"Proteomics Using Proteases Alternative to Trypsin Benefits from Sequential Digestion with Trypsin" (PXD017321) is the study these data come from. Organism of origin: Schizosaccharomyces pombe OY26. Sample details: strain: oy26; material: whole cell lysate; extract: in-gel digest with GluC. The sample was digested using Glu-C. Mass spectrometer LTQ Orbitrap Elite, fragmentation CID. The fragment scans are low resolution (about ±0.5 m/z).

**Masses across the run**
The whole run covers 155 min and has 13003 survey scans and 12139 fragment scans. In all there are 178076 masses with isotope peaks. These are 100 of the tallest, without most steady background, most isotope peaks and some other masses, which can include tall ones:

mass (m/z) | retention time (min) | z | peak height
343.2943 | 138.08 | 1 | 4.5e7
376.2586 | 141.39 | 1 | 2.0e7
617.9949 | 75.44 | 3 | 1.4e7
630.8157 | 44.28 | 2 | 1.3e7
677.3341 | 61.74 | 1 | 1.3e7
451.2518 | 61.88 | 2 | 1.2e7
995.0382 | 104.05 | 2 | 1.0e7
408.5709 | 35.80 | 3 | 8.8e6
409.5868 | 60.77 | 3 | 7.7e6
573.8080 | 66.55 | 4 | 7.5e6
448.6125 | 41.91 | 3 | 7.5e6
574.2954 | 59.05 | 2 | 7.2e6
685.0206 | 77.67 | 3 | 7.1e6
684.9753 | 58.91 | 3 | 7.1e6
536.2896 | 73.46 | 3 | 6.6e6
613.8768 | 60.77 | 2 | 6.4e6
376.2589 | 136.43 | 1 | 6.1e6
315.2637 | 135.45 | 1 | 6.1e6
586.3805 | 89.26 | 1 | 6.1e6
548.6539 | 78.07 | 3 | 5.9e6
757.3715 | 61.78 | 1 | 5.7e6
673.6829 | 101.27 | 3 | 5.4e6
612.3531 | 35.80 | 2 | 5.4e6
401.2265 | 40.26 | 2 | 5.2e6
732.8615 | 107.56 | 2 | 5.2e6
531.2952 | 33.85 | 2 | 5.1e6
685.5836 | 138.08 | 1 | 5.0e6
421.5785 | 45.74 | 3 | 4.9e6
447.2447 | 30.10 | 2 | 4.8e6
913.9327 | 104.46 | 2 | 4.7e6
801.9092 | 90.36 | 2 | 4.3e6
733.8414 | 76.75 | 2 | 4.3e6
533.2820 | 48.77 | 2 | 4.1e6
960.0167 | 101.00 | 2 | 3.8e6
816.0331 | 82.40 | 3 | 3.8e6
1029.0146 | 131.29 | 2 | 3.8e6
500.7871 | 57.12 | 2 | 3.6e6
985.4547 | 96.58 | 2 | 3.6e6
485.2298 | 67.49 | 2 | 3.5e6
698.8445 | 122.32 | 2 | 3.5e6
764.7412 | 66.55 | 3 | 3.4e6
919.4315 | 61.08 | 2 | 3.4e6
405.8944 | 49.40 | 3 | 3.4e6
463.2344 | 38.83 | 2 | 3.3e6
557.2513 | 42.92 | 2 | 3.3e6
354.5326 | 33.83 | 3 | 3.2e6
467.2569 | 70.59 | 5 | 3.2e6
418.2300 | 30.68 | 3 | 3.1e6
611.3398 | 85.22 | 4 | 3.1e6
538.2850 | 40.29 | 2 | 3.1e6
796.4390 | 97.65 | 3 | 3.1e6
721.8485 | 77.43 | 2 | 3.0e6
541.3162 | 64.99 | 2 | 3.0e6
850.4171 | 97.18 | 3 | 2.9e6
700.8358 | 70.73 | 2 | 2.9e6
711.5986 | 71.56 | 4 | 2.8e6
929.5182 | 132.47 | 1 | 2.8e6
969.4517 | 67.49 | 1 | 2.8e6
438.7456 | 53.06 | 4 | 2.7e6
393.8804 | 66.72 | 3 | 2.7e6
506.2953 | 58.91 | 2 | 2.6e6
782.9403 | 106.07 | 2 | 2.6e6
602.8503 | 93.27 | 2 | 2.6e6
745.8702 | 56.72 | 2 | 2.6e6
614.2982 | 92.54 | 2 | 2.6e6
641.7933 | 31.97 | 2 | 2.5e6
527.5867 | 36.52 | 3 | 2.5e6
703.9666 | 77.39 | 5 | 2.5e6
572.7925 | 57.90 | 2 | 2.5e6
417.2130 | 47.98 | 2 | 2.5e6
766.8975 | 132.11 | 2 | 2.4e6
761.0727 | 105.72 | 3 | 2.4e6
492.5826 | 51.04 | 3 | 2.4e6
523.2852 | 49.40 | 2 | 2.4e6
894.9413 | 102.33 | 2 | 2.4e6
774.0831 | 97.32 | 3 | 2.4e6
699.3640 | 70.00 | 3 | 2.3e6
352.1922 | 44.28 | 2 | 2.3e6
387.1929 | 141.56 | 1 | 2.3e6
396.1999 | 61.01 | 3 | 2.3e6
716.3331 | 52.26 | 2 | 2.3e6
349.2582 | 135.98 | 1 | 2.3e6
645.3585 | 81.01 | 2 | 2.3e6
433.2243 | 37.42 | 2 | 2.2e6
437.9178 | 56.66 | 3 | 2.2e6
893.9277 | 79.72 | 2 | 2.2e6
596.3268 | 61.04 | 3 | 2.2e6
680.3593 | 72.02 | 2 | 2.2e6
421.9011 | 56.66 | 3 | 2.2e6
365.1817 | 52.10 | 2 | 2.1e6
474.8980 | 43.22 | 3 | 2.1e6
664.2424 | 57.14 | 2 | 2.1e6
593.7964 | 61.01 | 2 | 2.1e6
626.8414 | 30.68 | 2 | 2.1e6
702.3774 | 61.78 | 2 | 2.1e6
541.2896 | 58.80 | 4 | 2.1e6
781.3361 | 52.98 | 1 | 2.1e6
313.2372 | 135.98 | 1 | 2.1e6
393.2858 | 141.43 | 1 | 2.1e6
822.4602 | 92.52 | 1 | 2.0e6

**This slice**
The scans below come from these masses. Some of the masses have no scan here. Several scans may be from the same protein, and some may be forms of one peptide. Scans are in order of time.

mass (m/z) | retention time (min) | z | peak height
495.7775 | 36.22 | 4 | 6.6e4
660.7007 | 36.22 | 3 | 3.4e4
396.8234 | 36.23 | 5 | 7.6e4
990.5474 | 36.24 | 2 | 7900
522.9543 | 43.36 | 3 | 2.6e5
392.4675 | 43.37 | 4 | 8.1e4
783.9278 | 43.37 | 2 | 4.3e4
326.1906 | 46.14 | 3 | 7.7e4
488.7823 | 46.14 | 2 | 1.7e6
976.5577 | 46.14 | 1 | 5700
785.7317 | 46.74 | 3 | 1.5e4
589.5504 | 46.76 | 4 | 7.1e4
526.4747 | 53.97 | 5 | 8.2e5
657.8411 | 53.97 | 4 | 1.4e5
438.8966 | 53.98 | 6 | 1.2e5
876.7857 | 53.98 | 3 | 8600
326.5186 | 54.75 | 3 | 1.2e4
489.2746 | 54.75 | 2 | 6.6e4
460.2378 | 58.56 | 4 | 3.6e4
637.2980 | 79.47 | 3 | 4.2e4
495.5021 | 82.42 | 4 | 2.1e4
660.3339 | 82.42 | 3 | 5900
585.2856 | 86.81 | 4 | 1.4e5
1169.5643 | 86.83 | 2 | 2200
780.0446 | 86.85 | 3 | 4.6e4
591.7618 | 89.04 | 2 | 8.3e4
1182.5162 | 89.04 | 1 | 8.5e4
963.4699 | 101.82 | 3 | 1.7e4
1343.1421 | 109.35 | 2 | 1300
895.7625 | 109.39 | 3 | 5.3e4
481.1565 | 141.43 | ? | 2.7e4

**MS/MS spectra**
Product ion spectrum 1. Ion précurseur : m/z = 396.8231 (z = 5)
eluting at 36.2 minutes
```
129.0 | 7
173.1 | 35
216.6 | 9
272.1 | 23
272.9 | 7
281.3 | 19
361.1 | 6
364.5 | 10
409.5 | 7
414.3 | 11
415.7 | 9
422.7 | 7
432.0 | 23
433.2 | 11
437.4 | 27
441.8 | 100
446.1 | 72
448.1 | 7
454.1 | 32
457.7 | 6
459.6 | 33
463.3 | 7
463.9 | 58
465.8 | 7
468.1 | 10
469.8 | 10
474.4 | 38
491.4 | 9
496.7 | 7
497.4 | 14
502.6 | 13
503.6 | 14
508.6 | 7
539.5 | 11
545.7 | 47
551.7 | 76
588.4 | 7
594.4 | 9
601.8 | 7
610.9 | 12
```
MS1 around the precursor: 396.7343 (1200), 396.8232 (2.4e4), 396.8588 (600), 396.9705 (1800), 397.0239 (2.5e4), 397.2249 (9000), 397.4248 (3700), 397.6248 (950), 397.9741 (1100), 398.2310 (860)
Fragment annotation:
y3^2 216.6
y4^2 281.3
y14^3 594.4
b8^2 503.6
y3-H2O 414.3
a2 173.1
y3 or y7^2 432.0
Proposed sequence: SLKYTQRKLTAEERKE, 99%
Protein: Large ribosomal subunit protein uL18B (rpl502, O74306)

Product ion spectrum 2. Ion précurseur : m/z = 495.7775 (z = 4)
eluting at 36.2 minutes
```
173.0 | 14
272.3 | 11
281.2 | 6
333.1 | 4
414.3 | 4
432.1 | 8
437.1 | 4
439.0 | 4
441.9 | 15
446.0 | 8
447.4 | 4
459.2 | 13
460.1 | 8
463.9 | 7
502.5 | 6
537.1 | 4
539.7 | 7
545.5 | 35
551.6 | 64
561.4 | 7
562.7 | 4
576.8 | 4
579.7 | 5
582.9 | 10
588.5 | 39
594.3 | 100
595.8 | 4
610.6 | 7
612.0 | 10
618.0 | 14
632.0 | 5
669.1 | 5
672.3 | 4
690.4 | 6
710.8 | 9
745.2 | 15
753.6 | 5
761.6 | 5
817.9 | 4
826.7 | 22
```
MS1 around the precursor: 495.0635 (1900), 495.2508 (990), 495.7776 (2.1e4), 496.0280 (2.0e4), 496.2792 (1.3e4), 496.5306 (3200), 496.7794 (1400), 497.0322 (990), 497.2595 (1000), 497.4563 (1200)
Fragment annotation:
y4 561.4
y4^2 281.2
y5 690.4
y6 761.6
y12^2 745.2
y13^2 826.7
y14^3 594.3
b10^2 610.6
b12^2 710.8
b15^3 612.0
y3-H2O 414.3
y5-H2O 672.3
y13-H2O^3 545.5
a2 173.0
y3 or y7^2 432.1
Proposed sequence: SLKYTQRKLTAEERKE, 99%
Protein: Large ribosomal subunit protein uL18B (rpl502, O74306)

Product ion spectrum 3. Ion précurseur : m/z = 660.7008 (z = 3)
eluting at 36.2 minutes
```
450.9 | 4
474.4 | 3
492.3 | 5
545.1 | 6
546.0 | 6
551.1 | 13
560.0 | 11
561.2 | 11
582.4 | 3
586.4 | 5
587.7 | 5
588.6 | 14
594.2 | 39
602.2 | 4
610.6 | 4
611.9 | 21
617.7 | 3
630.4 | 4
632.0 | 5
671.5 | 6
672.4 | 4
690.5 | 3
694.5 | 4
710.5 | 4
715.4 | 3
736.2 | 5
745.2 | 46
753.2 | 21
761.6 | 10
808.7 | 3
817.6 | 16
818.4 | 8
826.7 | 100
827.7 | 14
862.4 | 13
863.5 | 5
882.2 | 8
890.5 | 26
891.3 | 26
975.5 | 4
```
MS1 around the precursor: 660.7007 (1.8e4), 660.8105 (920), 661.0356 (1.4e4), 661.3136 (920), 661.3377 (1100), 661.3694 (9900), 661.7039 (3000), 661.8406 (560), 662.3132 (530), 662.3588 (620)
Same neutral mass as scan 2, at another charge and at about the same time. Shared peaks include scan 2's b12^2, b15^3, y4, y5, y6, y12^2, y13^2 and y14^3.
Fragment annotation:
y4 561.2
y5 690.5
y6 761.6
y7 862.4
y8 975.5
y10^2 630.4
y11^2 694.5
y12^2 745.2
y13^2 826.7
y14^2 890.5
y14^3 594.2
b4 492.3
b9^2 560.0
b10^2 610.6
b12^2 710.5
b15^3 611.9
y13-H2O^2 817.6
b9-H2O^2 551.1
y7 iso1 863.5
Proposed sequence: SLKYTQRKLTAEERKE, 99%
Protein: Large ribosomal subunit protein uL18B (rpl502, O74306)

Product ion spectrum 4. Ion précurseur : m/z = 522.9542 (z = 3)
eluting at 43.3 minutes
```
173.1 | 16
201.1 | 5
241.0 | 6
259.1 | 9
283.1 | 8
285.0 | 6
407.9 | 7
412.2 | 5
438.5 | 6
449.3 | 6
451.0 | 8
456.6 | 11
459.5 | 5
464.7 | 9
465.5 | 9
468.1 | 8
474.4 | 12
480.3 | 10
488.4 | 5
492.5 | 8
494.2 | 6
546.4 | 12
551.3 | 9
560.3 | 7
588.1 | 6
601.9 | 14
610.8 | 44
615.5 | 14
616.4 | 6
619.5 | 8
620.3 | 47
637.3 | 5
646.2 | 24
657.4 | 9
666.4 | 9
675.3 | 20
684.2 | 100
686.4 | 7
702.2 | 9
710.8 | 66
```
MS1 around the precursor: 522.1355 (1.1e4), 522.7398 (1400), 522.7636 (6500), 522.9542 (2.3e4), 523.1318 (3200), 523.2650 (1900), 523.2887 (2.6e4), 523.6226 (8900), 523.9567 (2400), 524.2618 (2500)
Against scan 3, this peptide measures about 413.24 Da lighter. Recurring here: that scan's b4, b10^2 and b12^2. Shifted by that mass, divided by the ion's charge: scan 3's y7 to 449.3 (y4 here), y13^2 to 620.3 (y10^2 here), y14^2 to 684.2 (y11^2 here), y14^3 to 456.6 (y11^3 here).
Fragment annotation:
y4 449.3
y10^2 620.3
y11^2 684.2
y11^3 456.6
b2 201.1
b4 492.5
b10^2 610.8
b11^2 646.2
b12^2 710.8
y2-H2O 259.1
a2 173.1
b4-H2O or b12^3 474.4
Proposed sequence: SLKYTQRKLTAEE, 99%
Protein: Large ribosomal subunit protein uL18B (rpl502, O74306)

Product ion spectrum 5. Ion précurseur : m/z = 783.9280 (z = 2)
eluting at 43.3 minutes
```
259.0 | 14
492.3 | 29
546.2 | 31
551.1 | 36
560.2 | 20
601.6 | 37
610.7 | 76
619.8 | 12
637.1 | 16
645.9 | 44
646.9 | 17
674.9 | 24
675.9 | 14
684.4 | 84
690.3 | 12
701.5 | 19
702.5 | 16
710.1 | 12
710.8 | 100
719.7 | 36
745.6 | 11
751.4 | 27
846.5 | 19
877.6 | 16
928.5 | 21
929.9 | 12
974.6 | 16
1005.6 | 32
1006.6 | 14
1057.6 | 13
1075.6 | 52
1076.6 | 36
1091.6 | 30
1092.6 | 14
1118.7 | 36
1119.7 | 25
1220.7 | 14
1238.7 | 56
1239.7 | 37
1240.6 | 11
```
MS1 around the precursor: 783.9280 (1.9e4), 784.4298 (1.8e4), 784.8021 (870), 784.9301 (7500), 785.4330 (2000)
Same neutral mass as scan 4, at another charge and at about the same time. Recurring here: that scan's b4, b11^2 and y10^2.
Fragment annotation:
y6 690.3
y7 846.5
y8 974.6
y9 1075.6
y10 1238.7
y10^2 619.8
b4 492.3
b7 877.6
b8 1005.6
b9 1118.7
b11^2 645.9
y9-H2O 1057.6
y10-H2O 1220.7
y11-H2O^2 674.9
b8 iso1 1006.6
y9 iso1 1076.6
b9 iso1 1119.7
y10 iso1 1239.7
Proposed sequence: SLKYTQRKLTAEE, 99%
Protein: Large ribosomal subunit protein uL18B (rpl502, O74306)

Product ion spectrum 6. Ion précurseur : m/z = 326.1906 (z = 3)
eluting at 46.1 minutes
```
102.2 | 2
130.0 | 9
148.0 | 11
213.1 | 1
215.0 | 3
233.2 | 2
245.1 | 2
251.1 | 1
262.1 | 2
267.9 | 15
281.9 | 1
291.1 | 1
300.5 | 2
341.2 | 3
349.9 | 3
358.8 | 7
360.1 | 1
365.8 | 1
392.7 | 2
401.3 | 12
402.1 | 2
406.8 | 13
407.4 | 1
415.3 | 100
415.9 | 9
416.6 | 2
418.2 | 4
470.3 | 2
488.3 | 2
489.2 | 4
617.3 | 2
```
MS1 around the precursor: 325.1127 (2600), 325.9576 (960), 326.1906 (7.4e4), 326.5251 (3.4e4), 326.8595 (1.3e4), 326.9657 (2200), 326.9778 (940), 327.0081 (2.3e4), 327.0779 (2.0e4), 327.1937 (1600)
Fragment annotation:
y1 148.0
y4 488.3
b3 418.2
b4 489.2
b5 617.3
b6^2 358.8
b7^2 415.3
y1-H2O 130.0
y4-H2O 470.3
Proposed sequence: RFNAKVIE, 99%
Protein: Large ribosomal subunit protein uL18B (rpl502, O74306) (or a close relative)

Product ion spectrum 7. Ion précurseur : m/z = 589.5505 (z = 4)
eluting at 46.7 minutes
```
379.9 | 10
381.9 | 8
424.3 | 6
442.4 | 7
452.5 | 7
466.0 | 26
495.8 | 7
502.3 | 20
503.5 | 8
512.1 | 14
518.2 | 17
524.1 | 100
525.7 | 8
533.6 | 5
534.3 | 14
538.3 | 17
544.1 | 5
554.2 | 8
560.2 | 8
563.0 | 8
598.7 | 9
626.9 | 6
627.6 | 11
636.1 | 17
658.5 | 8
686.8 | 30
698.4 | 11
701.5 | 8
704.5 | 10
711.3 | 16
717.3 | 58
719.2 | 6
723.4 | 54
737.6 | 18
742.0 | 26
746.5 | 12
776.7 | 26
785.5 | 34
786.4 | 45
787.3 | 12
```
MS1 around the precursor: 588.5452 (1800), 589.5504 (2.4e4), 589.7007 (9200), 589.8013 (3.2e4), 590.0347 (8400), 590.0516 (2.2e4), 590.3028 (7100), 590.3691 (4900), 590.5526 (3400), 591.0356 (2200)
Fragment annotation:
y4 502.3
y6 701.5
y9^2 466.0
y12^2 636.1
y13^2 686.8
y15^2 785.5
y15^3 524.1
y21^3 723.4
b8 786.4
b9^2 442.4
y12-H2O^2 626.9
y4 iso1 503.5
b8 iso1 787.3
Proposed sequence: TSGPSKEVPTTQPDASAAKPRTE, 90%
Protein: Protein sum2 (sum2, Q9HGL3)

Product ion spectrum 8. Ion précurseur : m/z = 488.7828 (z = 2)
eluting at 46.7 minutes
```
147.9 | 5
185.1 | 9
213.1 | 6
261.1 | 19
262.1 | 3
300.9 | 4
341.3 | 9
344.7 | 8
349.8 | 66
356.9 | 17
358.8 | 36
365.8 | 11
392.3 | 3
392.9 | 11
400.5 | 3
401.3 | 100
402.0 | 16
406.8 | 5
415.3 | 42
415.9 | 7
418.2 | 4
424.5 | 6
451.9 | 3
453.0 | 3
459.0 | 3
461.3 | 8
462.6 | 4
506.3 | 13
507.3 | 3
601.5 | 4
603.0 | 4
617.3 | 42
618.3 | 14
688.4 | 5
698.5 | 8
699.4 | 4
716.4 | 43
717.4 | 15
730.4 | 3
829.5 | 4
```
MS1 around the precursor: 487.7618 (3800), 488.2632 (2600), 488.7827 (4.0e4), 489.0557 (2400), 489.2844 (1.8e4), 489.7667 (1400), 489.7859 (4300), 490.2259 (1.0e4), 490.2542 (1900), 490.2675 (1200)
The same neutral mass as scan 6, at another charge. Recurring here: that scan's b3, b5, b6^2, b7^2 and y1.
Fragment annotation:
y1 147.9
y2 261.1
b3 418.2
b5 617.3
b6 716.4
b6^2 358.8
b7 829.5
b7^2 415.3
y7-H2O^2 402.0
b3-NH3 401.3
b6-H2O 698.5
a4 461.3
a6 688.4
b5 iso1 618.3
b6 iso1 717.4
Proposed sequence: RFNAKVIE, 95%
Protein: Large ribosomal subunit protein uL18B (rpl502, O74306) (or a close relative)

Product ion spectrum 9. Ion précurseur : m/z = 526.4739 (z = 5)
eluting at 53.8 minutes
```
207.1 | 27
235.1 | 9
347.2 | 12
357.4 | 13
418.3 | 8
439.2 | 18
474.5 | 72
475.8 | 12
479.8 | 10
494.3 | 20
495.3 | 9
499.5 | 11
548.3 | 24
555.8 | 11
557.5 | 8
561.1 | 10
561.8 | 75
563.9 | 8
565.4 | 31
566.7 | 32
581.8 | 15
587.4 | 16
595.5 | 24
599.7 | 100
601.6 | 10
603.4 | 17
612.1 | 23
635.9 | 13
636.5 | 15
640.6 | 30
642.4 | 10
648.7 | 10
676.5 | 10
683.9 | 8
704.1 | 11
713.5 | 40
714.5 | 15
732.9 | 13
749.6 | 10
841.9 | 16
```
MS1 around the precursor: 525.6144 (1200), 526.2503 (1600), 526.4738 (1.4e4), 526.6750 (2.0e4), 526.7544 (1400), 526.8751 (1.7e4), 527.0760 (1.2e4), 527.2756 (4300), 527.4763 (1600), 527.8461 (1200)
Fragment annotation:
y3 347.2
y4 494.3
y5 565.4
y6 636.5
y9^2 475.8
y12^2 612.1
y14^2 749.6
y17^3 599.7
b2 235.1
b8^2 474.5
b10^2 566.7
b12^2 704.1
b10-H2O^2 557.5
a2 207.1
y4 iso1 495.3
Proposed sequence: AYAKIREDPSFQKSGKDAAAFKAE, 99%
Protein: Large ribosomal subunit protein uL18B (rpl502, O74306) (or a close relative)

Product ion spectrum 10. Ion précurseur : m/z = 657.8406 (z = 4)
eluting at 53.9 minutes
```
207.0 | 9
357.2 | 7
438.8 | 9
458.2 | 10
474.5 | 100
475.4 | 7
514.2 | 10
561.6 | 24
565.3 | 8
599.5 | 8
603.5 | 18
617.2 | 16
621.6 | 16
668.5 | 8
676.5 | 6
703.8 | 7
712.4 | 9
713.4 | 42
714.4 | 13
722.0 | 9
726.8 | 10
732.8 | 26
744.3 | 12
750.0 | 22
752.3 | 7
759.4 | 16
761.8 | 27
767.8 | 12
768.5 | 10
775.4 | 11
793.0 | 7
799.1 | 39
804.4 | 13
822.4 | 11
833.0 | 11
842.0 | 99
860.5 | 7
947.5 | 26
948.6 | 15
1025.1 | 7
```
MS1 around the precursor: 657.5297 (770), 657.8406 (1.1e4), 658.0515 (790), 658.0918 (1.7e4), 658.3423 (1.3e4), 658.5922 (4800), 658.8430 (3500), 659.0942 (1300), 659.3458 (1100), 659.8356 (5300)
Same neutral mass as scan 9, at another charge and at about the same time. The peaks in common include that scan's b8^2, b12^2 and y5.
Fragment annotation:
y5 565.3
y8 822.4
y15^2 793.0
y16^3 561.6
y21^3 775.4
y22^3 799.1
b8 947.5
b8^2 474.5
b12^2 703.8
b13^2 767.8
b20^3 712.4
a2 207.0
b8 iso1 948.6
Proposed sequence: AYAKIREDPSFQKSGKDAAAFKAE, 99%
Protein: Large ribosomal subunit protein uL18B (rpl502, O74306) (or a close relative)

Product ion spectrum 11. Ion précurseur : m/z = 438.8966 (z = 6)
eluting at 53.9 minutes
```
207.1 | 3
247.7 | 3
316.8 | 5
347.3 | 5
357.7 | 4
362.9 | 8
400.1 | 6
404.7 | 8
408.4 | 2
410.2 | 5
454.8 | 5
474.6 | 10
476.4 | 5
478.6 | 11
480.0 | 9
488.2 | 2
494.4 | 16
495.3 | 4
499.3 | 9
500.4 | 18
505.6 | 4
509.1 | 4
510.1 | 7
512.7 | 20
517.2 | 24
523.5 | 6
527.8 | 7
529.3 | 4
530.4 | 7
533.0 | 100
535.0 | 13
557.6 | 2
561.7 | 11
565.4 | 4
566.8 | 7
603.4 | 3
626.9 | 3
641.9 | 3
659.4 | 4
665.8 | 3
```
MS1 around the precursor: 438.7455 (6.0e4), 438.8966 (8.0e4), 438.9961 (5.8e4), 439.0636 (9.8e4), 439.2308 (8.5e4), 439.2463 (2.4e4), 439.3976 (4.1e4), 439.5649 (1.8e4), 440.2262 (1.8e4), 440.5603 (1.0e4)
The same neutral mass as scan 10, at another charge and at about the same time. Shared peaks include that scan's b8^2, y5 and y16^3.
Fragment annotation:
y3 347.3
y4 494.4
y5 565.4
y14^3 500.4
y16^3 561.7
b8^2 474.6
b13^3 512.7
b5-NH3 530.4
y4 iso1 495.3
Proposed sequence: AYAKIREDPSFQKSGKDAAAFKAE, 90%
Protein: Large ribosomal subunit protein uL18B (rpl502, O74306) (or a close relative)

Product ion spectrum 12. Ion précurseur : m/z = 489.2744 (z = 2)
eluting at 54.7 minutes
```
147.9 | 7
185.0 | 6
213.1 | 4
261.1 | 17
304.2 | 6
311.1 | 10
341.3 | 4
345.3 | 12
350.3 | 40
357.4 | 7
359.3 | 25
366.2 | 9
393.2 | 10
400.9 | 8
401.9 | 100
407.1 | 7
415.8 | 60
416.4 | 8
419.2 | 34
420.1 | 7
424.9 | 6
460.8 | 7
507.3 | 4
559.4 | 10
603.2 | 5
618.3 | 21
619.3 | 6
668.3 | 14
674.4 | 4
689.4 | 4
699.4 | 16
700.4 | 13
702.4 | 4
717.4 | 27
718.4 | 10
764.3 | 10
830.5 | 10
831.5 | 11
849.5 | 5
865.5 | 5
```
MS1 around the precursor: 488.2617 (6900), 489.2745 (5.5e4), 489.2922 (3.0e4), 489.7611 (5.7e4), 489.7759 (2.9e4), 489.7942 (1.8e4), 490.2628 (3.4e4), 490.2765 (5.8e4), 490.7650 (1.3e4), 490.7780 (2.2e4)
Against scan 8, this peptide measures about 0.98 Da heavier. Shared peaks include scan 8's b6^2, y1 and y2.
Fragment annotation:
y1 147.9
y2 261.1
y5 559.4
y6 674.4
b2 304.2
b3 419.2
b5 618.3
b6 717.4
b6^2 359.3
b7 830.5
b7^2 415.8
b6-H2O 699.4
b6-H2O^2 350.3
a6 689.4
b3 iso1 420.1
b5 iso1 619.3
b6 iso1 718.4
Proposed sequence: RFN[Deamidated]AKVIE, 99%
Protein: Large ribosomal subunit protein uL18B (rpl502, O74306) (or a close relative)

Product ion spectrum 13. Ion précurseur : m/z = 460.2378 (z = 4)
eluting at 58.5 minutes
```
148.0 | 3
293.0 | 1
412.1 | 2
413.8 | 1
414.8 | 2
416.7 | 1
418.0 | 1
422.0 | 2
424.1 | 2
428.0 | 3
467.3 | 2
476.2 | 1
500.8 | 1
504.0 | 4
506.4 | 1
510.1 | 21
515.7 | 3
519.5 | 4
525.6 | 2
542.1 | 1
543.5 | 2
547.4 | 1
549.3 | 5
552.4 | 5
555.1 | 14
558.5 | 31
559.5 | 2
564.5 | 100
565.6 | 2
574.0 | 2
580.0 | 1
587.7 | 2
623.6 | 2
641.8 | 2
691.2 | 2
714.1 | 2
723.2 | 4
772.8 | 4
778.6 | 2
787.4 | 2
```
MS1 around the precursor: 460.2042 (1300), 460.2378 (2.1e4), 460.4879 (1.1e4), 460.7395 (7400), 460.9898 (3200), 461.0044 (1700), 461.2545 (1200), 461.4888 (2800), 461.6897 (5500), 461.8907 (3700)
Fragment annotation: none made
Proposed sequence: no peptide assigned

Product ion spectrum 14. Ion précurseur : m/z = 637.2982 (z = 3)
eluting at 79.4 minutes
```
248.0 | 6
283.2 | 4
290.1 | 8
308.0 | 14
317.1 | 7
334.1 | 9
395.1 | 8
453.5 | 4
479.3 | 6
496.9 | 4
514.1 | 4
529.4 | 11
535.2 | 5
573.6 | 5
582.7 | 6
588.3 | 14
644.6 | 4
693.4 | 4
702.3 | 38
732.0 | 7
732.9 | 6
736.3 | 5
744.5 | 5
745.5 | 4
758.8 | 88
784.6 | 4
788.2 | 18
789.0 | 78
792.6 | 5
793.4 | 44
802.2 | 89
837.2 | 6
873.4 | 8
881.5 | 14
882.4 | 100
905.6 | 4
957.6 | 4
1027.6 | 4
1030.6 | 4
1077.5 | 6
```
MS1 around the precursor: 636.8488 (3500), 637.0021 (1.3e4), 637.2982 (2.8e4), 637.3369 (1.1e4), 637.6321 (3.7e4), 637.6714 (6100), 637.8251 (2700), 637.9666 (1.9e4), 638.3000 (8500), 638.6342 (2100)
Fragment annotation:
y2 308.0
y3 395.1
y12^2 736.3
b6 792.6
b8^2 514.1
b11^2 702.3
b12^2 758.8
b13^2 802.2
y2-H2O 290.1
a2 283.2
b13-H2O^3 or b13-NH3^3 529.4
y14^3 or b14^3 588.3
y14^2 or b14^2 881.5
Proposed sequence: FYKPKQSFFDNISC[Carbamidomethyl]E, 99%
Protein: Protein sum2 (sum2, Q9HGL3)

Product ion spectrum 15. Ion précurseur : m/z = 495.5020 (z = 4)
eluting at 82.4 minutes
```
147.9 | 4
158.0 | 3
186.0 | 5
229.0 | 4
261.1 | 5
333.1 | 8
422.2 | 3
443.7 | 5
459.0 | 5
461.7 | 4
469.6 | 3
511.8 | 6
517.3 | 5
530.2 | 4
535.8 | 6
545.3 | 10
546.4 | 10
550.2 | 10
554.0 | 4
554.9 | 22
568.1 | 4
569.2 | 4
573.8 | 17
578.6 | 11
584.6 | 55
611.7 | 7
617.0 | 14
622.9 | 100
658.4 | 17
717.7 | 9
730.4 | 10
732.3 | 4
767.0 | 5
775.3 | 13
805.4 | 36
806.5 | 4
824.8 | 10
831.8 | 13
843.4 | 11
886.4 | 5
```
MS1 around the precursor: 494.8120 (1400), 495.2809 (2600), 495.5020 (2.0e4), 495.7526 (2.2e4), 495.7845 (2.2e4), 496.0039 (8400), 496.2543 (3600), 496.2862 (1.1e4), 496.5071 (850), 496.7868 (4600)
Fragment annotation:
y1 147.9
y5 511.8
y15^3 584.6
y16^3 622.9
b5 573.8
b14^2 831.8
Proposed sequence: LDDETLRKYIYGGHVAE, 95%
Protein: Large ribosomal subunit protein uL18B (rpl502, O74306) (or a close relative)

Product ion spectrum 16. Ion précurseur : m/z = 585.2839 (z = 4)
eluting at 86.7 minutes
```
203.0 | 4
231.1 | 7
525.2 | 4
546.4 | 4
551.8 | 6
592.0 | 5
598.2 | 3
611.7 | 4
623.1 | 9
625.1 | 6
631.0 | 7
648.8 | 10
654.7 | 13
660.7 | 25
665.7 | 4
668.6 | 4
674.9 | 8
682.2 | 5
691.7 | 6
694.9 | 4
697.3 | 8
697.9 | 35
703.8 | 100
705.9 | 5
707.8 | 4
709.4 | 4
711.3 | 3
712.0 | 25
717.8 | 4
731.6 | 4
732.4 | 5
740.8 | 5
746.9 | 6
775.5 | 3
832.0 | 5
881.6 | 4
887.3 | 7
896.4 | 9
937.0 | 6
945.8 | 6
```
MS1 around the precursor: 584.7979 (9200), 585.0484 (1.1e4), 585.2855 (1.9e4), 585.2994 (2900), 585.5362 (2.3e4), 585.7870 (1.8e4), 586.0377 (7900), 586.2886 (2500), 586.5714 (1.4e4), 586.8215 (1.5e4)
Fragment annotation:
y7 732.4
y17^3 660.7
b2 231.1
b11^2 665.7
a2 203.0
y17-H2O^3 or y17-NH3^3 654.7
y12^2 or y18^3 703.8
Proposed sequence: TEELDDETLRKYIYGGHVAE, 90%
Protein: Large ribosomal subunit protein uL18B (rpl502, O74306) (or a close relative)

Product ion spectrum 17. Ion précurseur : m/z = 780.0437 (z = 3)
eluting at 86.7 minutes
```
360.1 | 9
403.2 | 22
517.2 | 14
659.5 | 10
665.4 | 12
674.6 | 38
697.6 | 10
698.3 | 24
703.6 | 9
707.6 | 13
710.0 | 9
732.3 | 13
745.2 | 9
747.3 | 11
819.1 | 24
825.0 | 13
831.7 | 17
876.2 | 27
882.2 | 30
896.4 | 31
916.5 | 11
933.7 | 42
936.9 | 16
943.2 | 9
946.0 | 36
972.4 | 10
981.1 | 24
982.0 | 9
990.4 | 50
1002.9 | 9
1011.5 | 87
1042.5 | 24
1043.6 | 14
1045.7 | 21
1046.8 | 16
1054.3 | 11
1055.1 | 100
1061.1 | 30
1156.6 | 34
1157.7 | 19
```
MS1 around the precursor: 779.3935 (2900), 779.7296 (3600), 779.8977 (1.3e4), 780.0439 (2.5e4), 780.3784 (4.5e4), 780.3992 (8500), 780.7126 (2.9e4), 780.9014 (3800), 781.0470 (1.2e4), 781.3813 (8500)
Fragment annotation:
y15^2 876.2
y17^2 990.4
b17^2 1011.5
b17^3 674.6
y13-H2O^2 745.2
b6 or y12^2 703.6
y16^2 or b8 933.7
Proposed sequence: TEELDDETLRKYIYGGHVAE, 99%
Protein: Large ribosomal subunit protein uL18B (rpl502, O74306) (or a close relative)

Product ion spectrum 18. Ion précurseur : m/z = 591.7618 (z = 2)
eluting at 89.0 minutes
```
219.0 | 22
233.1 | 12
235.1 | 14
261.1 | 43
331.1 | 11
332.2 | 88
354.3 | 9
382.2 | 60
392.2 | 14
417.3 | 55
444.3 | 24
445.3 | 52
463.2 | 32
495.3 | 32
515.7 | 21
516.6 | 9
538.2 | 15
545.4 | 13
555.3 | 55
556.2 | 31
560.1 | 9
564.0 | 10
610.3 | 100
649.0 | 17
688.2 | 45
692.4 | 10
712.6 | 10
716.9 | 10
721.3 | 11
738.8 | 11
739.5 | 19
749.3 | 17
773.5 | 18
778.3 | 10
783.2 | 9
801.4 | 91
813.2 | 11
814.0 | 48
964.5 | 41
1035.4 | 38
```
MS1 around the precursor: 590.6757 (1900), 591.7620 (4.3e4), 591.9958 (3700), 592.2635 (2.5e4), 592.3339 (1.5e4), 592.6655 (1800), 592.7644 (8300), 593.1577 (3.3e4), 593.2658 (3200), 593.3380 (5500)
Fragment annotation:
y2 219.0
y3 382.2
y4 495.3
y5 610.3
y6 739.5
b3 331.1
b4 444.3
b6 688.2
b7 801.4
b8 964.5
b9 1035.4
y6-H2O 721.3
b5-H2O 555.3
Proposed sequence: SDQLEDIYAE, 99%
Protein: Large ribosomal subunit protein uL18B (rpl502, O74306) (or a close relative)

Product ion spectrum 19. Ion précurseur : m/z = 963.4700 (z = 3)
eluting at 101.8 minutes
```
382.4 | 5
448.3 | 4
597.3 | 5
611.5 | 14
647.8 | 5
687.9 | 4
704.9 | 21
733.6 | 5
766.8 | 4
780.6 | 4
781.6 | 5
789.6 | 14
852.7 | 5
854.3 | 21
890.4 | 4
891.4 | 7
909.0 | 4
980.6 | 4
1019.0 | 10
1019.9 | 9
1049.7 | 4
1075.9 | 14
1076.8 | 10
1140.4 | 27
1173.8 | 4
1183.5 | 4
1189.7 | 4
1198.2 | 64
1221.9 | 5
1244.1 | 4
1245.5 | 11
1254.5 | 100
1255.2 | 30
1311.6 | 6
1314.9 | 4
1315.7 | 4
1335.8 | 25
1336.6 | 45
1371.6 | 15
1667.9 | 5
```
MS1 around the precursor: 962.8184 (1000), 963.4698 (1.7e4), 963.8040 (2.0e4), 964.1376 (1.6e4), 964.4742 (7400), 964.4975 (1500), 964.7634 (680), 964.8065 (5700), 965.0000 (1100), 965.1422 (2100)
Fragment annotation:
y3 382.4
y7 852.7
y8 980.6
y11 1311.6
y15 1667.9
b3 448.3
b10 1221.9
b10^2 611.5
b14^2 789.6
b15^2 854.3
b18^2 1019.0
b19^2 1075.9
b20^2 1140.4
b22^2 1254.5
b23^2 1335.8
b24^2 1371.6
b14-H2O^2 780.6
b22-H2O^2 1245.5
Proposed sequence: RYQKQFSGLIADGIESDQLEDIYAE, 90%
Protein: Large ribosomal subunit protein uL18B (rpl502, O74306) (or a close relative)

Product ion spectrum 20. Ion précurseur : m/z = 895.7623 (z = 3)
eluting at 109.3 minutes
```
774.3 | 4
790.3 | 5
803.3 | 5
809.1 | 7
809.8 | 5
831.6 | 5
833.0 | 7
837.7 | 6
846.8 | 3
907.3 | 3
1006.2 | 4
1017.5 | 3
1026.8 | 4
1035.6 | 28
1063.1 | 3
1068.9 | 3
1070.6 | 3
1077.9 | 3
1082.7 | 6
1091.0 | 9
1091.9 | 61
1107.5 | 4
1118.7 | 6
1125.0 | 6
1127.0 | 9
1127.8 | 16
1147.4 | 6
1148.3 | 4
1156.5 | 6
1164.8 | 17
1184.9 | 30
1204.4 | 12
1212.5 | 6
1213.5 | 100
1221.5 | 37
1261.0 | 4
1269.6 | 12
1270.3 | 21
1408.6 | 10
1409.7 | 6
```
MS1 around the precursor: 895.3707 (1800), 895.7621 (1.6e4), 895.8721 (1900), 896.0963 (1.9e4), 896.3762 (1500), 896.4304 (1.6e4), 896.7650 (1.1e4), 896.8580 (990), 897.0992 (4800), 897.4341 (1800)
Fragment annotation:
y20^2 1164.8
y21^2 1221.5
b11 1408.6
b13^2 833.0
b18^2 1091.9
b19^2 1127.0
b20^2 1184.9
b21^2 1213.5
b22^2 1269.6
b11 iso1 1409.7
Proposed sequence: MLIDDDEERYQKQFSGLIADGIE, 90%
Protein: Large ribosomal subunit protein uL18B (rpl502, O74306) (or a close relative)

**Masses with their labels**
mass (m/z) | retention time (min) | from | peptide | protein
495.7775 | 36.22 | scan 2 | SLKYTQRKLTAEERKE | rpl502
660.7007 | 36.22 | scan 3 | SLKYTQRKLTAEERKE | rpl502
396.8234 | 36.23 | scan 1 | SLKYTQRKLTAEERKE | rpl502
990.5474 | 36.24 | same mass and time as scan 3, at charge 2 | SLKYTQRKLTAEERKE | rpl502
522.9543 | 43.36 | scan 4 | SLKYTQRKLTAEE | rpl502
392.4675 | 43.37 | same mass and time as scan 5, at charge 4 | SLKYTQRKLTAEE | rpl502
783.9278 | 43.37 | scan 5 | SLKYTQRKLTAEE | rpl502
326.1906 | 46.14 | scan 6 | RFNAKVIE | rpl502 (or a close relative)
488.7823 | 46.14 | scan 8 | RFNAKVIE | rpl502 (or a close relative)
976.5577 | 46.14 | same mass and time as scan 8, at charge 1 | RFNAKVIE | rpl502 (or a close relative)
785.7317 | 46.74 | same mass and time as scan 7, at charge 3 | TSGPSKEVPTTQPDASAAKPRTE | sum2
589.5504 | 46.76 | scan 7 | TSGPSKEVPTTQPDASAAKPRTE | sum2
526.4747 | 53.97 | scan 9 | AYAKIREDPSFQKSGKDAAAFKAE | rpl502 (or a close relative)
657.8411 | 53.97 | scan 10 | AYAKIREDPSFQKSGKDAAAFKAE | rpl502 (or a close relative)
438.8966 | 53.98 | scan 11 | AYAKIREDPSFQKSGKDAAAFKAE | rpl502 (or a close relative)
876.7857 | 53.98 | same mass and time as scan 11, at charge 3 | AYAKIREDPSFQKSGKDAAAFKAE | rpl502 (or a close relative)
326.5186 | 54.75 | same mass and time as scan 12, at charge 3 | RFN[Deamidated]AKVIE | rpl502 (or a close relative)
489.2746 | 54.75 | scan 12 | RFN[Deamidated]AKVIE | rpl502 (or a close relative)
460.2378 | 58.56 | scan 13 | unknown | -
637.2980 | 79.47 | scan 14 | FYKPKQSFFDNISC[Carbamidomethyl]E | sum2
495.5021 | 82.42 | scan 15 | LDDETLRKYIYGGHVAE | rpl502 (or a close relative)
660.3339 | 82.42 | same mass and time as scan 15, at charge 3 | LDDETLRKYIYGGHVAE | rpl502 (or a close relative)
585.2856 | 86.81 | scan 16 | TEELDDETLRKYIYGGHVAE | rpl502 (or a close relative)
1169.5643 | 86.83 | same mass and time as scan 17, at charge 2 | TEELDDETLRKYIYGGHVAE | rpl502 (or a close relative)
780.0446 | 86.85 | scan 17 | TEELDDETLRKYIYGGHVAE | rpl502 (or a close relative)
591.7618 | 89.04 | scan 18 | SDQLEDIYAE | rpl502 (or a close relative)
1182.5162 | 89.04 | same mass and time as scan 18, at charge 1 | SDQLEDIYAE | rpl502 (or a close relative)
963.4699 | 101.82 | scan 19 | RYQKQFSGLIADGIESDQLEDIYAE | rpl502 (or a close relative)
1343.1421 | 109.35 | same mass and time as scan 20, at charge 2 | MLIDDDEERYQKQFSGLIADGIE | rpl502 (or a close relative)
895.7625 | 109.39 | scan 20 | MLIDDDEERYQKQFSGLIADGIE | rpl502 (or a close relative)
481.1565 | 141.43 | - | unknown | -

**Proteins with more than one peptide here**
- Scans 1, 2, 3, 4, 5, 6, 8, 9, 10, 11, 12, 15, 16, 17, 18, 19 and 20: 9 peptides of Large ribosomal subunit protein uL18B (rpl502, O74306). These scans cover residues 187-206 and 210-290 of its 294 residues. 7 of the peptides could also come from a close relative.
- Scans 7 and 14: 2 peptides of Protein sum2 (sum2, Q9HGL3). These scans cover residues 285-307 and 336-350 of its 426 residues.